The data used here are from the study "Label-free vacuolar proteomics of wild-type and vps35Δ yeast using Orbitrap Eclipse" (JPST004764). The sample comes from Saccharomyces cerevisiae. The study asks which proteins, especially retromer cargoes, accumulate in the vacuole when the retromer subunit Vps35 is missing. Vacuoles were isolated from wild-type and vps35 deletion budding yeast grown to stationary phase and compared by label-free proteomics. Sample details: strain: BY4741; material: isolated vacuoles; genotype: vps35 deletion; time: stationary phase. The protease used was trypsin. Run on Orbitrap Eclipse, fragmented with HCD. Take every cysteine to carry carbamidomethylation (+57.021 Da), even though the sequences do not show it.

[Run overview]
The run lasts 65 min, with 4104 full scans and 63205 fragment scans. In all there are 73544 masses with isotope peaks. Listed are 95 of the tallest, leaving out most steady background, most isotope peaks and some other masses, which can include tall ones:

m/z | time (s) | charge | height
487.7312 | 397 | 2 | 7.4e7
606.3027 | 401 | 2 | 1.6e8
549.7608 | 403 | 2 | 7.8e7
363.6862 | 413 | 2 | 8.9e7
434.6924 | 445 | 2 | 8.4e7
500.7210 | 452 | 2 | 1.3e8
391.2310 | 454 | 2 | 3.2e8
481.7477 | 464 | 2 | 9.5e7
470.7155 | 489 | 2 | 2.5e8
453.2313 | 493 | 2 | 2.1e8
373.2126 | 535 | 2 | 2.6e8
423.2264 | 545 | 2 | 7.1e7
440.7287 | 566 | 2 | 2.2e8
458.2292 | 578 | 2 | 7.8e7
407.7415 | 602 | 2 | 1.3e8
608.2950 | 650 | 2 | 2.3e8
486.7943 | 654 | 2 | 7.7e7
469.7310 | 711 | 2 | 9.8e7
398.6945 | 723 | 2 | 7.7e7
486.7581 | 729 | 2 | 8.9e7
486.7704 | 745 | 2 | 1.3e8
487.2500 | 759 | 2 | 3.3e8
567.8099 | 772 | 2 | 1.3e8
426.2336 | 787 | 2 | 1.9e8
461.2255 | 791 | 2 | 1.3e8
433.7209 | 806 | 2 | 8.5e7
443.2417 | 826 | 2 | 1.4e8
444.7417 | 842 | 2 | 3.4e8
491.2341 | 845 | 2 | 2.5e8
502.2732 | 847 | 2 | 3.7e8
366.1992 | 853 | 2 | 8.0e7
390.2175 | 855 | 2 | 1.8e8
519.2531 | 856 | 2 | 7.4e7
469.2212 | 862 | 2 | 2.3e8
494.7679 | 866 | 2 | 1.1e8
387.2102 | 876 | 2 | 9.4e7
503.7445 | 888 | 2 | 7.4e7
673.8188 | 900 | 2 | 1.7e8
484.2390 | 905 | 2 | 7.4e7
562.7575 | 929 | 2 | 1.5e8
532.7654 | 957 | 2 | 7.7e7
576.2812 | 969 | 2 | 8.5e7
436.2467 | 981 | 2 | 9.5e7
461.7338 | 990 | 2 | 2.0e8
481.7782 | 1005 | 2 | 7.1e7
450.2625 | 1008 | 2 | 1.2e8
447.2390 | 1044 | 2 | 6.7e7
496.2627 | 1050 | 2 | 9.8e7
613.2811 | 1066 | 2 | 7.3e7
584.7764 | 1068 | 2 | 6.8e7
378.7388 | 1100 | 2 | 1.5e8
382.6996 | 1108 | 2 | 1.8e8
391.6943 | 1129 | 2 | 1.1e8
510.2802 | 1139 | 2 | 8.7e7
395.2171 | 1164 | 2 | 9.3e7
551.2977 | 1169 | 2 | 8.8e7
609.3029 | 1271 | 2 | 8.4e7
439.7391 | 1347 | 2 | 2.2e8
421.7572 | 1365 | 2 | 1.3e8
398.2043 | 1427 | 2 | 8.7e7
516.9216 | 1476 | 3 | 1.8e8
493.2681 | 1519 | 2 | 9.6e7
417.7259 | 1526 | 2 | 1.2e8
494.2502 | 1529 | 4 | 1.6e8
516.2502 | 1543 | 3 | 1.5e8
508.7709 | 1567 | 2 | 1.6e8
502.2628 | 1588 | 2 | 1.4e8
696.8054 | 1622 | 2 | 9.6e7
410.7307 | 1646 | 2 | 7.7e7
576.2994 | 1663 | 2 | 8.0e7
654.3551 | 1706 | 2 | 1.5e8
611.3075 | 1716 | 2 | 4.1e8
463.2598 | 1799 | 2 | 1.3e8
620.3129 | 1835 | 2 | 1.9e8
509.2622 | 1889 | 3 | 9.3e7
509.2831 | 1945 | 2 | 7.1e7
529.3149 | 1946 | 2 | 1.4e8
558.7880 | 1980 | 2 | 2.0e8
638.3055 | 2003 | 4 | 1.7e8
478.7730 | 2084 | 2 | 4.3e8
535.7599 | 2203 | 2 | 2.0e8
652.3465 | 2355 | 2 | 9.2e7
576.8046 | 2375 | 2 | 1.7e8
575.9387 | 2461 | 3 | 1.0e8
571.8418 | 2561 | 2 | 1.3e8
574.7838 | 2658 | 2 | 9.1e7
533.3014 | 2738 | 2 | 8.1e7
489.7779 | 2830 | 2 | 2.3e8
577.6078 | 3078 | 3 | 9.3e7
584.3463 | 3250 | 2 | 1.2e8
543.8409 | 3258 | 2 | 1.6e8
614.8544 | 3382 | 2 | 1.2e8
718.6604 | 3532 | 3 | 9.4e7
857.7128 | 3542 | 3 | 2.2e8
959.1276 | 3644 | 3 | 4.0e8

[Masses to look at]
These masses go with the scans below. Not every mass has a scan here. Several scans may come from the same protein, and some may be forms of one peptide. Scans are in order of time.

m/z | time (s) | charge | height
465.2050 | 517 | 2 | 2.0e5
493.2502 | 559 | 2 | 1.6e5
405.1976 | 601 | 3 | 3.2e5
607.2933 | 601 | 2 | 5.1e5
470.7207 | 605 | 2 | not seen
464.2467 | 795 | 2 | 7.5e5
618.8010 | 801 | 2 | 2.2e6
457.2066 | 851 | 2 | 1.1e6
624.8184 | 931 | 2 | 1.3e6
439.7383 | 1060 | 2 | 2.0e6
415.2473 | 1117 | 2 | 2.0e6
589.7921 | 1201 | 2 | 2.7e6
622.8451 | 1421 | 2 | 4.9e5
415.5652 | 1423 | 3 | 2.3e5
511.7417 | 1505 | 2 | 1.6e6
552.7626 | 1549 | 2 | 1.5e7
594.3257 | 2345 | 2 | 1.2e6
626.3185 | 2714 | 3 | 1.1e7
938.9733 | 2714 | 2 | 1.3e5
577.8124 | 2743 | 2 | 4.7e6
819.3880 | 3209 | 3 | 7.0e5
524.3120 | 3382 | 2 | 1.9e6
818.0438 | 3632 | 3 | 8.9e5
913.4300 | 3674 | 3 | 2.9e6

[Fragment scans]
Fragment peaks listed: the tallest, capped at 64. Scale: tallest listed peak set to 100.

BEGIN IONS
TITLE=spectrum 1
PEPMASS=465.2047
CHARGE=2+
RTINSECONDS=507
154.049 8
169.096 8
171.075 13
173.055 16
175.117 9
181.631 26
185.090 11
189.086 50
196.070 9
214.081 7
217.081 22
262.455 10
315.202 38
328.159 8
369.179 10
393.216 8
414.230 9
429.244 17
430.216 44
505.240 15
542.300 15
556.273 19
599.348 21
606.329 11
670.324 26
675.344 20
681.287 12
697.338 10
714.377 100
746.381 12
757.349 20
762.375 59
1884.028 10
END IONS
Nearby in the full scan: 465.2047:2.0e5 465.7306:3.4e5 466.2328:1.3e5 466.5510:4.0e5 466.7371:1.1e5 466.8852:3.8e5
Proposed peptide: DGSNYM[Oxidation]VK
Certainty: 0.90
Assigned peaks: b2 at 173.06, y3 at 393.22, y4 at 556.27, y5 at 670.32, y6 at 757.35

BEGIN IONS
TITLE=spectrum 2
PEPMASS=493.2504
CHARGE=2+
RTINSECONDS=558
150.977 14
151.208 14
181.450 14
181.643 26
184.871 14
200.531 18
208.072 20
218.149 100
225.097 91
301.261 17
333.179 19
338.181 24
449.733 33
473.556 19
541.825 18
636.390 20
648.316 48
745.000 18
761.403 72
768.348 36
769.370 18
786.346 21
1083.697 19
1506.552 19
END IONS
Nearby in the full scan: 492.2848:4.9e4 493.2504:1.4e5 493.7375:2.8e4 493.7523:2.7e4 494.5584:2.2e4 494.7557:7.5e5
Proposed peptide: SHLDSIDAK
Certainty: 0.99
Assigned peaks: y2 at 218.15, b2 at 225.10, y3 at 333.18, b3 at 338.18, y8++ at 449.73, y6 at 648.32, y7 at 761.40, b7 at 768.35

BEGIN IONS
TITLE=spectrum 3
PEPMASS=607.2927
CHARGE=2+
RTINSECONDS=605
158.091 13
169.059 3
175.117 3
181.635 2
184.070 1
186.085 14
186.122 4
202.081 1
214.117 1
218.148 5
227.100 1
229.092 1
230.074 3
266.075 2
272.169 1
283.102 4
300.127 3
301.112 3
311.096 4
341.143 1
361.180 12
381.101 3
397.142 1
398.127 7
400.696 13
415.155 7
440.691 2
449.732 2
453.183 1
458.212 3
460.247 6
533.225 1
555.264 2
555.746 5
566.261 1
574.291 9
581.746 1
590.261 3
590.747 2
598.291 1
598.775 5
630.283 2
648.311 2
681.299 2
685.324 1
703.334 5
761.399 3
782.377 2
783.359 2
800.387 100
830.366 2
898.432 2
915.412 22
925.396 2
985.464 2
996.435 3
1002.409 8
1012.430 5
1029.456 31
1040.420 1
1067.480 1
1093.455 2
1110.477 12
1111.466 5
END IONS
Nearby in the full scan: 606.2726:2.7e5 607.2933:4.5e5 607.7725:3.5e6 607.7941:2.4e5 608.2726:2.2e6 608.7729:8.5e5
Against scan 2, this peptide measures about 228.08 Da heavier. Recurring here: scan 2's y2, y6, y7 and y8++. Moved by the same mass: scan 2's b2 to 453.18 (b4 here), b3 to 566.26 (b5 here), b7 to 996.44 (b9 here).
Proposed peptide: NNSHLDSIDAK
Certainty: 0.90
Assigned peaks: y2 at 218.15, b2 at 229.09, b6++ at 341.14, y8++ at 449.73, b4 at 453.18, b5 at 566.26, precursor-H2O++ at 598.29, precursor-NH3++ at 598.78, y6 at 648.31, b6 at 681.30, y7 at 761.40, b9 at 996.44, b10 at 1067.48
Apparently also in the isolation window: NANDPENVGER (2+, m/z 607.77): y1 at 175.12, b2 at 186.09, b3 at 300.13, y3 at 361.18, b4 at 415.16, y4 at 460.25, y5 at 574.29, y6 at 703.33, y7 at 800.39, y8 at 915.41, y9 at 1029.46, b10 at 1040.42

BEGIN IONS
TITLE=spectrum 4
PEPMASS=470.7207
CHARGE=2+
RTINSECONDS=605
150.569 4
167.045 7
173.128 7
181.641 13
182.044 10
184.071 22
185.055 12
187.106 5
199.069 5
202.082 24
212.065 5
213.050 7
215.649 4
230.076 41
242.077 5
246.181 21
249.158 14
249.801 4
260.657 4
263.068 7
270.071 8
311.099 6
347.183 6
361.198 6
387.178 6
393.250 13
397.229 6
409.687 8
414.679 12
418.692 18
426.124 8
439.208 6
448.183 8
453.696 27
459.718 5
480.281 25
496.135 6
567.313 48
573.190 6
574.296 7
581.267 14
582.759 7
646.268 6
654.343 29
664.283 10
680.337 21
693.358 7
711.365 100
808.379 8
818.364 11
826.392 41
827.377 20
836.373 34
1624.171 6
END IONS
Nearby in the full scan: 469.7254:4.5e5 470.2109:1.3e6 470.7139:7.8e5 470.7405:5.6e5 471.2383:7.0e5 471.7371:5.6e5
Proposed peptide: NDGSSSFVK
Certainty: 0.99
Assigned peaks: a2 at 202.08, b2-H2O at 212.07, b2-NH3 at 213.05, b2 at 230.08, y2 at 246.18, b3-NH3 at 270.07, y7-H2O++ at 347.18, y3 at 393.25, y4 at 480.28, y5 at 567.31, y6 at 654.34, y7-H2O at 693.36, y7 at 711.37, y8-H2O at 808.38, y8 at 826.39

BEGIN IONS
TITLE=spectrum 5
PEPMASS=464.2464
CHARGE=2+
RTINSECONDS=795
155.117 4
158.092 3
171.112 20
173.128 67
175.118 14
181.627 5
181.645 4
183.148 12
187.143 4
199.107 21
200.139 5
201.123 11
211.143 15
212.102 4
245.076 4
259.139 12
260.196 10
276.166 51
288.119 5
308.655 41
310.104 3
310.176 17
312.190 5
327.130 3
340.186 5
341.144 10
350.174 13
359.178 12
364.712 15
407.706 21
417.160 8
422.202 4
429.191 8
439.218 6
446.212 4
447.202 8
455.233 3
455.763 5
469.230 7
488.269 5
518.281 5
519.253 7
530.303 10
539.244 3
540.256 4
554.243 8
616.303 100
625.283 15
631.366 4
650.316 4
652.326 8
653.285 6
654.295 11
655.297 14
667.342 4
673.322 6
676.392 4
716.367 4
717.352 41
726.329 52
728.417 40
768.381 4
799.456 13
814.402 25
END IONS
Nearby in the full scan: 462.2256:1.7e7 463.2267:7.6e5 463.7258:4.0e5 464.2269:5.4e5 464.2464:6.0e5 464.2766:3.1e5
Proposed peptide: LPTPQDTR
Certainty: 0.99
Assigned peaks: y1-NH3 at 158.09, int. PT-CO at 171.11, y1 at 175.12, a2 at 183.15, int. PT at 199.11, b2 at 211.14, y2-NH3 at 259.14, y2 at 276.17, y5++ at 308.66, b3 at 312.19, int. PQD at 341.14, y6-H2O++ at 350.17, y6++ at 359.18, y7++ at 407.71, y4 at 519.25, int. PTPQD at 539.24, y5 at 616.30, b6 at 652.33, y6 at 717.35, y7 at 814.40

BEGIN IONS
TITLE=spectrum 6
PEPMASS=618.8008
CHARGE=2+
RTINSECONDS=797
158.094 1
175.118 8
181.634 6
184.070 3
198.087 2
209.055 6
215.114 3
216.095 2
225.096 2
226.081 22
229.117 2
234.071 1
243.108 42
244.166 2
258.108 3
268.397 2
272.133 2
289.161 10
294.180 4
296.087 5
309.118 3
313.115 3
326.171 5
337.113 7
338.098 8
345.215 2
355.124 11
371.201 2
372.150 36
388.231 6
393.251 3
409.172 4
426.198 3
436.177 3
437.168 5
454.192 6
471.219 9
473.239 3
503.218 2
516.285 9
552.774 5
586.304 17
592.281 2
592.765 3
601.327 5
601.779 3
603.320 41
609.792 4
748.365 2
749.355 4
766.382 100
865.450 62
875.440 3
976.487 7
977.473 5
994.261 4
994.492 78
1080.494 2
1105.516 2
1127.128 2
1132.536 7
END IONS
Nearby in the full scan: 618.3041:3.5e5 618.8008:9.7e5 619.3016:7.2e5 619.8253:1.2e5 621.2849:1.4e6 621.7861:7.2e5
Proposed peptide: NQEVYSQVNR
Certainty: 0.99
Assigned peaks: y1-NH3 at 158.09, y1 at 175.12, int. SQ-H2O at 198.09, a2 at 215.11, int. SQ at 216.10, b2-H2O at 225.10, b2-NH3 at 226.08, int. EV at 229.12, b2 at 243.11, int. QE at 258.11, y2-NH3 at 272.13, y2 at 289.16, b3-NH3 at 355.12, y3-NH3 at 371.20, b3 at 372.15, y3 at 388.23, b4-NH3 at 454.19, b4 at 471.22, y4 at 516.29, y9-H2O++ at 552.77, y5 at 603.32, precursor-H2O++ at 609.79, y6-H2O at 748.37, y6-NH3 at 749.36, y6 at 766.38, y7 at 865.45, y8-H2O at 976.49, y8-NH3 at 977.47, y8 at 994.49, y9-NH3 at 1105.52

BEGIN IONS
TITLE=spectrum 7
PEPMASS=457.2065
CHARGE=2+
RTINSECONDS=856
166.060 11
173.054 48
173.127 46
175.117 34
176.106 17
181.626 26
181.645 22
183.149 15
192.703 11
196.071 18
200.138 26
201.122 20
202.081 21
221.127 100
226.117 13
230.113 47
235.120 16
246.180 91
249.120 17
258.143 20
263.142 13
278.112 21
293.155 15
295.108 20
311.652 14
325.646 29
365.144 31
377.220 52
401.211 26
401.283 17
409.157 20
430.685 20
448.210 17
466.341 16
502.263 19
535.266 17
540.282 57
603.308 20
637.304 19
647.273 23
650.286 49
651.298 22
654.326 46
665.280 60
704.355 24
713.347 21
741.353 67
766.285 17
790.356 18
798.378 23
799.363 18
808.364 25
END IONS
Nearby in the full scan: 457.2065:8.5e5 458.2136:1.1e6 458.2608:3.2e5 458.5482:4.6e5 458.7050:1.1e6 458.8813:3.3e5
Relative to scan 1, this peptide measures about 16.00 Da lighter. Shared peaks include that scan's b2. Shifted by that mass: that scan's y3 to 377.22, y4 to 540.28, y5 to 654.33, y6 to 741.35.
Proposed peptide: DGSNYMVK
Certainty: 0.99
Assigned peaks: b2 at 173.05, y2 at 246.18, int. SNY at 365.14, y3 at 377.22, y4 at 540.28, y5-NH3 at 637.30, y5 at 654.33, y6 at 741.35, y7 at 798.38

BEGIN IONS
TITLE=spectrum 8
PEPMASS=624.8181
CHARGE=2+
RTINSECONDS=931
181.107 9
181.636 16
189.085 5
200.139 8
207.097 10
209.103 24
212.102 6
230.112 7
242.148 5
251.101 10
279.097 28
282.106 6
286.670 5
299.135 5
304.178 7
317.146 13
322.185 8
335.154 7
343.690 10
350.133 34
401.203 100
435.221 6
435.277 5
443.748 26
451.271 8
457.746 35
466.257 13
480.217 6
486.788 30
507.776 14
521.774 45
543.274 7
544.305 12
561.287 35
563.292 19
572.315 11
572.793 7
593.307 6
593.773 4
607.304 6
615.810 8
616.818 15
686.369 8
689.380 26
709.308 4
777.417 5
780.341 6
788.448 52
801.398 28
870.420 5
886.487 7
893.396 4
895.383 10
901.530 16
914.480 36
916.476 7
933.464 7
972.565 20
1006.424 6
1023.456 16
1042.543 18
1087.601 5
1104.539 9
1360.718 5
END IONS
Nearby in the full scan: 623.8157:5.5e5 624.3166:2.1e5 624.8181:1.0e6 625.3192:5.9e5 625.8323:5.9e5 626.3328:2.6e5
Proposed peptide: HALLHNDIQTS
Certainty: 0.99
Assigned peaks: a2 at 181.11, y2-H2O at 189.09, y2 at 207.10, b2 at 209.10, int. QT-H2O at 212.10, int. QT at 230.11, int. IQ at 242.15, b5++ at 286.67, b3-H2O at 304.18, y3-H2O at 317.15, b3 at 322.19, y3 at 335.15, b6++ at 343.69, b7++ at 401.20, b4 at 435.28, b8++ at 457.75, int. LHND at 480.22, b9++ at 521.77, b10-H2O++ at 563.29, precursor-H2O++ at 615.81, b6 at 686.37, b7 at 801.40, a8 at 886.49, b8 at 914.48, b9 at 1042.54

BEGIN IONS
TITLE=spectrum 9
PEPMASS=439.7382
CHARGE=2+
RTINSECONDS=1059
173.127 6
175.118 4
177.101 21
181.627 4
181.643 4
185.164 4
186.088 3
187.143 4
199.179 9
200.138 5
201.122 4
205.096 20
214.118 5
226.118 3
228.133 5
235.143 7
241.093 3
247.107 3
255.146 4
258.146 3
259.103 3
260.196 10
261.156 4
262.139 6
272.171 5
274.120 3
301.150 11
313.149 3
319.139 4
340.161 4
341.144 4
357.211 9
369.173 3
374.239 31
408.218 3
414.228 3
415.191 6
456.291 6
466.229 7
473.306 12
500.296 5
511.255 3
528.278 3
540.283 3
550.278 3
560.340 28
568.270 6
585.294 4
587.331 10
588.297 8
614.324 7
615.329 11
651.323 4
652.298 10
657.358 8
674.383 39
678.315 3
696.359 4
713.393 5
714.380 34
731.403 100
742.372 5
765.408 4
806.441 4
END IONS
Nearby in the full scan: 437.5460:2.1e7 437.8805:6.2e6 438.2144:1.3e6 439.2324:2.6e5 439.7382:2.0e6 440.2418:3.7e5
Proposed peptide: FGNSVNLK
Certainty: 0.99
Assigned peaks: a2 at 177.10, int. NL-CO at 200.14, b2 at 205.10, int. VN at 214.12, int. NL at 228.13, int. GNS-H2O at 241.09, int. GNS at 259.10, y2 at 260.20, int. NSV at 301.15, b3 at 319.14, y3-NH3 at 357.21, y3 at 374.24, int. NSVN at 415.19, y4 at 473.31, y5 at 560.34, y6-NH3 at 657.36, y6 at 674.38, y7-H2O at 713.39, y7-NH3 at 714.38, y7 at 731.40

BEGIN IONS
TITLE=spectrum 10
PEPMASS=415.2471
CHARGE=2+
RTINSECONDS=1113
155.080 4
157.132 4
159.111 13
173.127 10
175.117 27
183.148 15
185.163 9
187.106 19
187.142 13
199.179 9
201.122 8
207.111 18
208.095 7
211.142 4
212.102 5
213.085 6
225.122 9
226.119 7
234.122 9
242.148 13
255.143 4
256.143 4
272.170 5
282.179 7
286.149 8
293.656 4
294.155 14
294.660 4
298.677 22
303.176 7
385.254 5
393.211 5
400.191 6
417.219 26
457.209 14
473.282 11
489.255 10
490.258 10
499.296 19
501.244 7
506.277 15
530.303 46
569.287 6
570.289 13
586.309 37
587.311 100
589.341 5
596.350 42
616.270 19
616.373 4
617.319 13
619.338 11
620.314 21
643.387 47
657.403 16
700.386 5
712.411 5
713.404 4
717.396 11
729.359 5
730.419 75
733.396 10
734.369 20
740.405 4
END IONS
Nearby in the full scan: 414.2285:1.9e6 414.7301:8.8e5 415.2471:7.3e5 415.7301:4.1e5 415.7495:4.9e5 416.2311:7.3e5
Proposed peptide: VSLLNQR
Certainty: 0.98
Assigned peaks: a2 at 159.11, y1 at 175.12, b2 at 187.11, b3-H2O at 282.18, y2-NH3 at 286.15, y2 at 303.18, y3-NH3 at 400.19, y3 at 417.22, y4 at 530.30, y5 at 643.39, y6-H2O at 712.41, y6 at 730.42

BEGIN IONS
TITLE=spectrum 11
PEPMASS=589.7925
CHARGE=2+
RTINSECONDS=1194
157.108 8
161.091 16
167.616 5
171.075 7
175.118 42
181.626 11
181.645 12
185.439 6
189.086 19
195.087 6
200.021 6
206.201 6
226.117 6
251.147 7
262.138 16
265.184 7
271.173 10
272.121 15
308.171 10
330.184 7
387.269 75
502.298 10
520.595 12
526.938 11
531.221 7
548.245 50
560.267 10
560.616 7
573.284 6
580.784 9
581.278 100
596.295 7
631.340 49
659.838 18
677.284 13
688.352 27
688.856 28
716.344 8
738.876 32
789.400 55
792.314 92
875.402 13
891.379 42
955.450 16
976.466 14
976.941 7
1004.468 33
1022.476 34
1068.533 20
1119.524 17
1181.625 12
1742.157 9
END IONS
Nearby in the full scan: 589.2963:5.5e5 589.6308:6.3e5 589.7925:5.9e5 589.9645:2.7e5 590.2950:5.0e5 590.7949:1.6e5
Proposed peptide: RFEDEDVIR
Certainty: 0.99
Assigned peaks: y1-H2O at 157.11, y1 at 175.12, y2-NH3 at 271.17, y3 at 387.27, y4 at 502.30, b4-NH3 at 531.22, b4 at 548.25, precursor-H2O++ at 580.78, precursor-NH3++ at 581.28, y5 at 631.34, b5 at 677.28, b6 at 792.31, y7 at 875.40, b7 at 891.38, a8 at 976.47, b8 at 1004.47, y8 at 1022.48

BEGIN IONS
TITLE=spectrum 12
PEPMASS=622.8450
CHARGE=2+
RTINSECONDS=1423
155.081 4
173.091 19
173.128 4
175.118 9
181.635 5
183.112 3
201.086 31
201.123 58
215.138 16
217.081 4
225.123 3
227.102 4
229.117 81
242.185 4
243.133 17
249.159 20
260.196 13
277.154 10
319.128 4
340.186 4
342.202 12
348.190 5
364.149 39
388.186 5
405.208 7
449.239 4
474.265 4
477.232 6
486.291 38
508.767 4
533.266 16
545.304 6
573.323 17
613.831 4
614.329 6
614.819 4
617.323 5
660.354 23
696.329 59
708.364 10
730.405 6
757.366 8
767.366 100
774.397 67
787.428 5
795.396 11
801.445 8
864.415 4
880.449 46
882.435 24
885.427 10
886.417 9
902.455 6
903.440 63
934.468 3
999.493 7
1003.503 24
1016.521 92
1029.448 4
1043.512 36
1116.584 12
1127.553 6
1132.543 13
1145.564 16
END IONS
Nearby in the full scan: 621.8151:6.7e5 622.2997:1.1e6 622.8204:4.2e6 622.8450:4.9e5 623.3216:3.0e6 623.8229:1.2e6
Proposed peptide: KLTDEEIQLR
Certainty: 0.90
Assigned peaks: y1 at 175.12, b2 at 242.19, precursor-NH3++ at 614.33, y6 at 787.43, y7-NH3 at 885.43, y7 at 902.46, y8 at 1003.50, y9 at 1116.58

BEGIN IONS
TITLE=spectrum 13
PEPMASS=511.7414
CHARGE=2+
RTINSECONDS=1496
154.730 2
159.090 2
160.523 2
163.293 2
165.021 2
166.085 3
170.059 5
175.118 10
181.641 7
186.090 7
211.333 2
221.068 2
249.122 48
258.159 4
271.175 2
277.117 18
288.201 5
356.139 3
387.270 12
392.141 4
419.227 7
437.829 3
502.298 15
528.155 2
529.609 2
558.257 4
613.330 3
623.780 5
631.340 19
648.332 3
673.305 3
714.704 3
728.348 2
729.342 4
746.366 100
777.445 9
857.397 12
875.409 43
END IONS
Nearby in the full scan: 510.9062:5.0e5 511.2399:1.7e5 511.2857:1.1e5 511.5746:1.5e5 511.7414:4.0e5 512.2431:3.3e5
Relative to scan 11, the neutral mass is about 156.10 Da lighter. Recurring here: scan 11's y1, y3, y4, y5 and y7. Moved by the same mass: that scan's b4 to 392.14 (b3 here).
Proposed peptide: FEDEDVIR
Certainty: 0.99
Assigned peaks: y1 at 175.12, a2 at 249.12, y2-NH3 at 271.18, b2 at 277.12, y2 at 288.20, y3 at 387.27, b3 at 392.14, y4 at 502.30, y5-H2O at 613.33, y5 at 631.34, y6-H2O at 728.35, y6-NH3 at 729.34, y6 at 746.37, y7-H2O at 857.40, y7 at 875.41

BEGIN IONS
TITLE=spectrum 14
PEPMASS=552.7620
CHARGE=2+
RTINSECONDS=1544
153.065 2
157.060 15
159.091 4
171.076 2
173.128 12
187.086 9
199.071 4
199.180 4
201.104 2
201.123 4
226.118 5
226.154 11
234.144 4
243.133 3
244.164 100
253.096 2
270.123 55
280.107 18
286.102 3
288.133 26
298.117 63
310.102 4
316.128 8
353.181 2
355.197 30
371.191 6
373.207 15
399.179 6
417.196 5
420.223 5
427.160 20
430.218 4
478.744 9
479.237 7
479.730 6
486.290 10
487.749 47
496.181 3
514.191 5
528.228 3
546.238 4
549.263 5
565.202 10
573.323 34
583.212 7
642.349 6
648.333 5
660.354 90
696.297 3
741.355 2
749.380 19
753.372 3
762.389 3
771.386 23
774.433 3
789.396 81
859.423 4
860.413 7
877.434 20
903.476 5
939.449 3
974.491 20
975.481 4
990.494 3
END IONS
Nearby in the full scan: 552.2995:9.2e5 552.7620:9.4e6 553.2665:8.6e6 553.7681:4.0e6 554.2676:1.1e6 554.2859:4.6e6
Proposed peptide: EWESSIEPK
Certainty: 0.99
Assigned peaks: imm(W) at 159.09, int. SI-CO at 173.13, int. SI at 201.12, y2-H2O at 226.15, int. IE at 243.13, y2 at 244.16, a2 at 288.13, b2-H2O at 298.12, b2 at 316.13, y3-H2O at 355.20, y3 at 373.21, int. ESSI at 417.20, b3-H2O at 427.16, y8-H2O++ at 479.24, y8-NH3++ at 479.73, y4 at 486.29, b4-H2O at 514.19, y5 at 573.32, y6-H2O at 642.35, y6 at 660.35, y7-H2O at 771.39, y7 at 789.40, y8 at 975.48

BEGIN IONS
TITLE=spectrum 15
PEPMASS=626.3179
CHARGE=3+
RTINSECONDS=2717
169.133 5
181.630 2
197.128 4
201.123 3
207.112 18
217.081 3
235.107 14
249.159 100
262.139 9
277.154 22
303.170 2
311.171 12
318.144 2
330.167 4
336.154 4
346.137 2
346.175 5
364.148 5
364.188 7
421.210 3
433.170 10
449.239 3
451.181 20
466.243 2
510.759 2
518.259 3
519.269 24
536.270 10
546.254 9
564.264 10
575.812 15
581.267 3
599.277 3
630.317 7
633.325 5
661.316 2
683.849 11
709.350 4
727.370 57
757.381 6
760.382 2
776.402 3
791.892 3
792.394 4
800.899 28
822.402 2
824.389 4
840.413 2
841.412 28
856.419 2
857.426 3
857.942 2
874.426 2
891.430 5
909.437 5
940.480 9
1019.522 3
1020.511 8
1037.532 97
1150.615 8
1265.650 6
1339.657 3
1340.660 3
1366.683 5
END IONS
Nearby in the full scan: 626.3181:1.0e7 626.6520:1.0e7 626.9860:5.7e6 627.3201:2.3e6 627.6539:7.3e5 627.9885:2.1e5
Proposed peptide: YISFTDLPVNPPRDDK
Certainty: 0.99
Assigned peaks: int. PV-CO at 169.13, int. PV at 197.13, int. IS at 201.12, int. SF-CO at 207.11, int. TD at 217.08, int. SF at 235.11, a2 at 249.16, y2 at 262.14, b2 at 277.15, int. PVN at 311.17, int. SFT-H2O at 318.14, int. TDL at 330.17, int. SFT at 336.15, int. FTD-H2O at 346.14, b3-H2O at 346.18, int. FTD at 364.15, b3 at 364.19, y7++ at 421.21, int. ISFT at 449.24, int. SFTD at 451.18, y9-NH3++ at 510.76, y9++ at 519.27, y10++ at 575.81, int. PPRDD at 581.27, y5 at 630.32, y11++ at 633.33, y12++ at 683.85, y6 at 727.37, y13++ at 757.38, y14-H2O++ at 791.89, y14-H2O++ M+1 at 792.39, y14++ at 800.90, b7-H2O at 822.40, y7-NH3 at 824.39, b7 at 840.41, y7 at 841.41, y8 at 940.48, y9-H2O at 1019.52, y9-NH3 at 1020.51, y9 at 1037.53, y10 at 1150.62, y11 at 1265.65, y12 at 1366.68

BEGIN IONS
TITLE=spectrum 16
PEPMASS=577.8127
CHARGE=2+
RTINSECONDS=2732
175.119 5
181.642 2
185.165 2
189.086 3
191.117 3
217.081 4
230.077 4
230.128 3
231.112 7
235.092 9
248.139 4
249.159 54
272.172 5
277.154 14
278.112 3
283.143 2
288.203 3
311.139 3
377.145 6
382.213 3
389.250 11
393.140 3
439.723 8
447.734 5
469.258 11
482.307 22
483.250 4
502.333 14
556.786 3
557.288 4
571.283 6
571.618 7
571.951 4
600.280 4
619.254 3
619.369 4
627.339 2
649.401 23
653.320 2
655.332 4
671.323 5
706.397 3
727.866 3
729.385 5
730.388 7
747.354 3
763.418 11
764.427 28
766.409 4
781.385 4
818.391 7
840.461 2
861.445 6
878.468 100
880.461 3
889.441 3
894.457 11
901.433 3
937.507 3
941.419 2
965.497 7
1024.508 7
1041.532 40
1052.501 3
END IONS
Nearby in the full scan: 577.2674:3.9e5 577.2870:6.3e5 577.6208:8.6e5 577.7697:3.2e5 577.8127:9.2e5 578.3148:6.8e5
Proposed peptide: IYNDFITLR
Certainty: 0.99
Assigned peaks: y1 at 175.12, int. ND at 230.08, a2 at 249.16, b2 at 277.15, int. YN at 278.11, y2 at 288.20, int. NDF at 377.15, y3 at 389.25, int. YND at 393.14, y4 at 502.33, y5 at 649.40, y6 at 764.43, y7-NH3 at 861.45, y7 at 878.47, y8-NH3 at 1024.51, y8 at 1041.53

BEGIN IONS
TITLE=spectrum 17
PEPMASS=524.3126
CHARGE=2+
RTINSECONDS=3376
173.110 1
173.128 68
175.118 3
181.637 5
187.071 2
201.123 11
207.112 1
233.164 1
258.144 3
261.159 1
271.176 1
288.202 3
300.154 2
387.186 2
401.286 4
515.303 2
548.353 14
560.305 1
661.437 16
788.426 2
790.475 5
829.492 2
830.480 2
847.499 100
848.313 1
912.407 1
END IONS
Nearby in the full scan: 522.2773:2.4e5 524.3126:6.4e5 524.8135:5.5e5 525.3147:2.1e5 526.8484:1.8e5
Proposed peptide: SIGELFILR
Certainty: 0.99
Assigned peaks: a2 at 173.13, y1 at 175.12, int. GE at 187.07, b2 at 201.12, int. LF-CO at 233.16, b3 at 258.14, int. LF at 261.16, y2-NH3 at 271.18, y2 at 288.20, int. IGE at 300.15, b4 at 387.19, y3 at 401.29, precursor-H2O++ at 515.30, y4 at 548.35, y5 at 661.44, y6 at 790.48, y7-H2O at 829.49, y7-NH3 at 830.48, y7 at 847.50

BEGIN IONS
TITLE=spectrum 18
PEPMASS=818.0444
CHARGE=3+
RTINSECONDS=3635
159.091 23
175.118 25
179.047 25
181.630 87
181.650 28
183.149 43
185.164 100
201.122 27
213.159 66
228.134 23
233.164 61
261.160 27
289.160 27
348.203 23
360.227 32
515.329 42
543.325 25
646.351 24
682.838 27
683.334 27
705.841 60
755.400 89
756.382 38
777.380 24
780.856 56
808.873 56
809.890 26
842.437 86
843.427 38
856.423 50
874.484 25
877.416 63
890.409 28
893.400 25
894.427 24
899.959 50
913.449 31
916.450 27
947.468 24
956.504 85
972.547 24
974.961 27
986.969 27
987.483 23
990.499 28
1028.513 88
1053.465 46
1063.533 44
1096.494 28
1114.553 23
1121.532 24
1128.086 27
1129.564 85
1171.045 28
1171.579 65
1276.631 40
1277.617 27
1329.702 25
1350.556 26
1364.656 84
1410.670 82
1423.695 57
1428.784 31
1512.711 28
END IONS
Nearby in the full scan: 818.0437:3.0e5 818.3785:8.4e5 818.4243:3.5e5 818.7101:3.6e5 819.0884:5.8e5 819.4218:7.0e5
Proposed peptide: LFDECLYTPFIYNDWRGDK
Certainty: 0.90
Assigned peaks: imm(W) at 159.09, a2 at 233.16, b2 at 261.16, y11++ at 705.84, y12++ at 756.38, y7 at 890.41, y14++ at 894.43, y8 at 1053.47, y17++ at 1096.49, y11 at 1410.67

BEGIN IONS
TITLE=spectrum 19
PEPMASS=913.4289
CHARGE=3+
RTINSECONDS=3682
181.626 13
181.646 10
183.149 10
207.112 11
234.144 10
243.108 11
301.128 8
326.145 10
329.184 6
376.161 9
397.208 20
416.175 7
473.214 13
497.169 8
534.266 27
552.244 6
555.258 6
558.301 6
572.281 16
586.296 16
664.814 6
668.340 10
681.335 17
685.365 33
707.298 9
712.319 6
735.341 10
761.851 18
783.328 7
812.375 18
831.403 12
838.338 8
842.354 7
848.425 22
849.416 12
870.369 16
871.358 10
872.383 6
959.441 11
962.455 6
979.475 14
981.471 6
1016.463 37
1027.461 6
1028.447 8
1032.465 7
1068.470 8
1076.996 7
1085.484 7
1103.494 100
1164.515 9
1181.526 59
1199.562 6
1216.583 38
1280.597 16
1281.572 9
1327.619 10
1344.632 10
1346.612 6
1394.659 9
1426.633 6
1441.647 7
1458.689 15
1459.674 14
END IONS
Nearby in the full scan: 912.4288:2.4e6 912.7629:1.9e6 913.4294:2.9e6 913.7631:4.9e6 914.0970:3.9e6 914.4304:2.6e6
Proposed peptide: LPNNFVYMSDVNQLSGFMFHYSK
Certainty: 0.98
Assigned peaks: a2 at 183.15, y2 at 234.14, int. NQ at 243.11, int. HY at 301.13, int. PNN at 326.15, int. QLS at 329.18, int. NNF at 376.16, y3 at 397.21, int. MFH at 416.18, int. PNNF at 473.21, int. YMSD at 497.17, y4 at 534.27, y9++ at 552.24, a5 at 558.30, int. PNNFV at 572.28, b5 at 586.30, b6-NH3 at 668.34, y5 at 681.34, b6 at 685.37, int. PNNFVY at 735.34, y6 at 812.38, b7-NH3 at 831.40, b7 at 848.43, y7 at 959.44, b8-NH3 at 962.46, b8 at 979.48, y8 at 1016.46, y17++ at 1027.46, y18-NH3++ at 1068.47, y18++ at 1077.00, y9-H2O at 1085.48, y9 at 1103.49, b10-NH3 at 1164.52, b10 at 1181.53, y10-NH3 at 1199.56, y10 at 1216.58, b11 at 1280.60, y11-NH3 at 1327.62, y11 at 1344.63, y12-NH3 at 1441.65, y12 at 1458.69

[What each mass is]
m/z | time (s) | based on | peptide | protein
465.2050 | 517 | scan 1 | DGSNYM[Oxidation]VK | RMD1
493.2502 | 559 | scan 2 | SHLDSIDAK | FRS2
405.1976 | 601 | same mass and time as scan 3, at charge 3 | NNSHLDSIDAK | FRS2
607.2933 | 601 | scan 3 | NNSHLDSIDAK | FRS2
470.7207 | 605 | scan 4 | NDGSSSFVK | IES2
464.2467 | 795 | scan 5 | LPTPQDTR | RMD1
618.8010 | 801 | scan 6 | NQEVYSQVNR | RMD1
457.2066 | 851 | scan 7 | DGSNYMVK | RMD1
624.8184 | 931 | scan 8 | HALLHNDIQTS | RMD1
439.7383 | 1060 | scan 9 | FGNSVNLK | YNR021W
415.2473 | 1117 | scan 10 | VSLLNQR | RMD1
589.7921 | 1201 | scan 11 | RFEDEDVIR | RMD1
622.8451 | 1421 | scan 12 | KLTDEEIQLR | IES2
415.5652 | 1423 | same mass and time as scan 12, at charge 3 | KLTDEEIQLR | IES2
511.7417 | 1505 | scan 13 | FEDEDVIR | RMD1
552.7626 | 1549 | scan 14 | EWESSIEPK | YNR021W
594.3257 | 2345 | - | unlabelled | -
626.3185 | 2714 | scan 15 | YISFTDLPVNPPRDDK | YNR021W
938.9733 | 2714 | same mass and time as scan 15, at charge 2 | YISFTDLPVNPPRDDK | YNR021W
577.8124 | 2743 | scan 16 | IYNDFITLR | RMD1
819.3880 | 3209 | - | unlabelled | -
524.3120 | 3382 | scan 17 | SIGELFILR | RMD1
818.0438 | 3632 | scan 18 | LFDECLYTPFIYNDWRGDK | RMD1
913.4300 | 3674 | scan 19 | LPNNFVYMSDVNQLSGFMFHYSK | YNR021W

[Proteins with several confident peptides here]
- Scans 1, 5, 6, 7, 8, 10, 11, 13, 16, 17 and 18: 10 peptides of Sporulation protein RMD1 (RMD1, Q03441). These scans cover residues 12-22, 35-42, 97-106, 161-188, 260-276, 326-334 and 373-379 of its 430 residues.
- Scans 2 and 3: 2 peptides of Phenylalanine--tRNA ligase alpha subunit (FRS2, P15625). These scans cover residues 147-157 of its 503 residues.
- Scans 4 and 12: 2 peptides of Ino eighty subunit 2 (IES2, P40154). These scans cover residues 232-241 and 287-295 of its 320 residues.
- Scans 9, 14, 15 and 19: 4 peptides of UPF0674 endoplasmic reticulum membrane protein YNR021W (YNR021W, P53723). These scans cover residues 64-71, 224-246 and 260-284 of its 404 residues.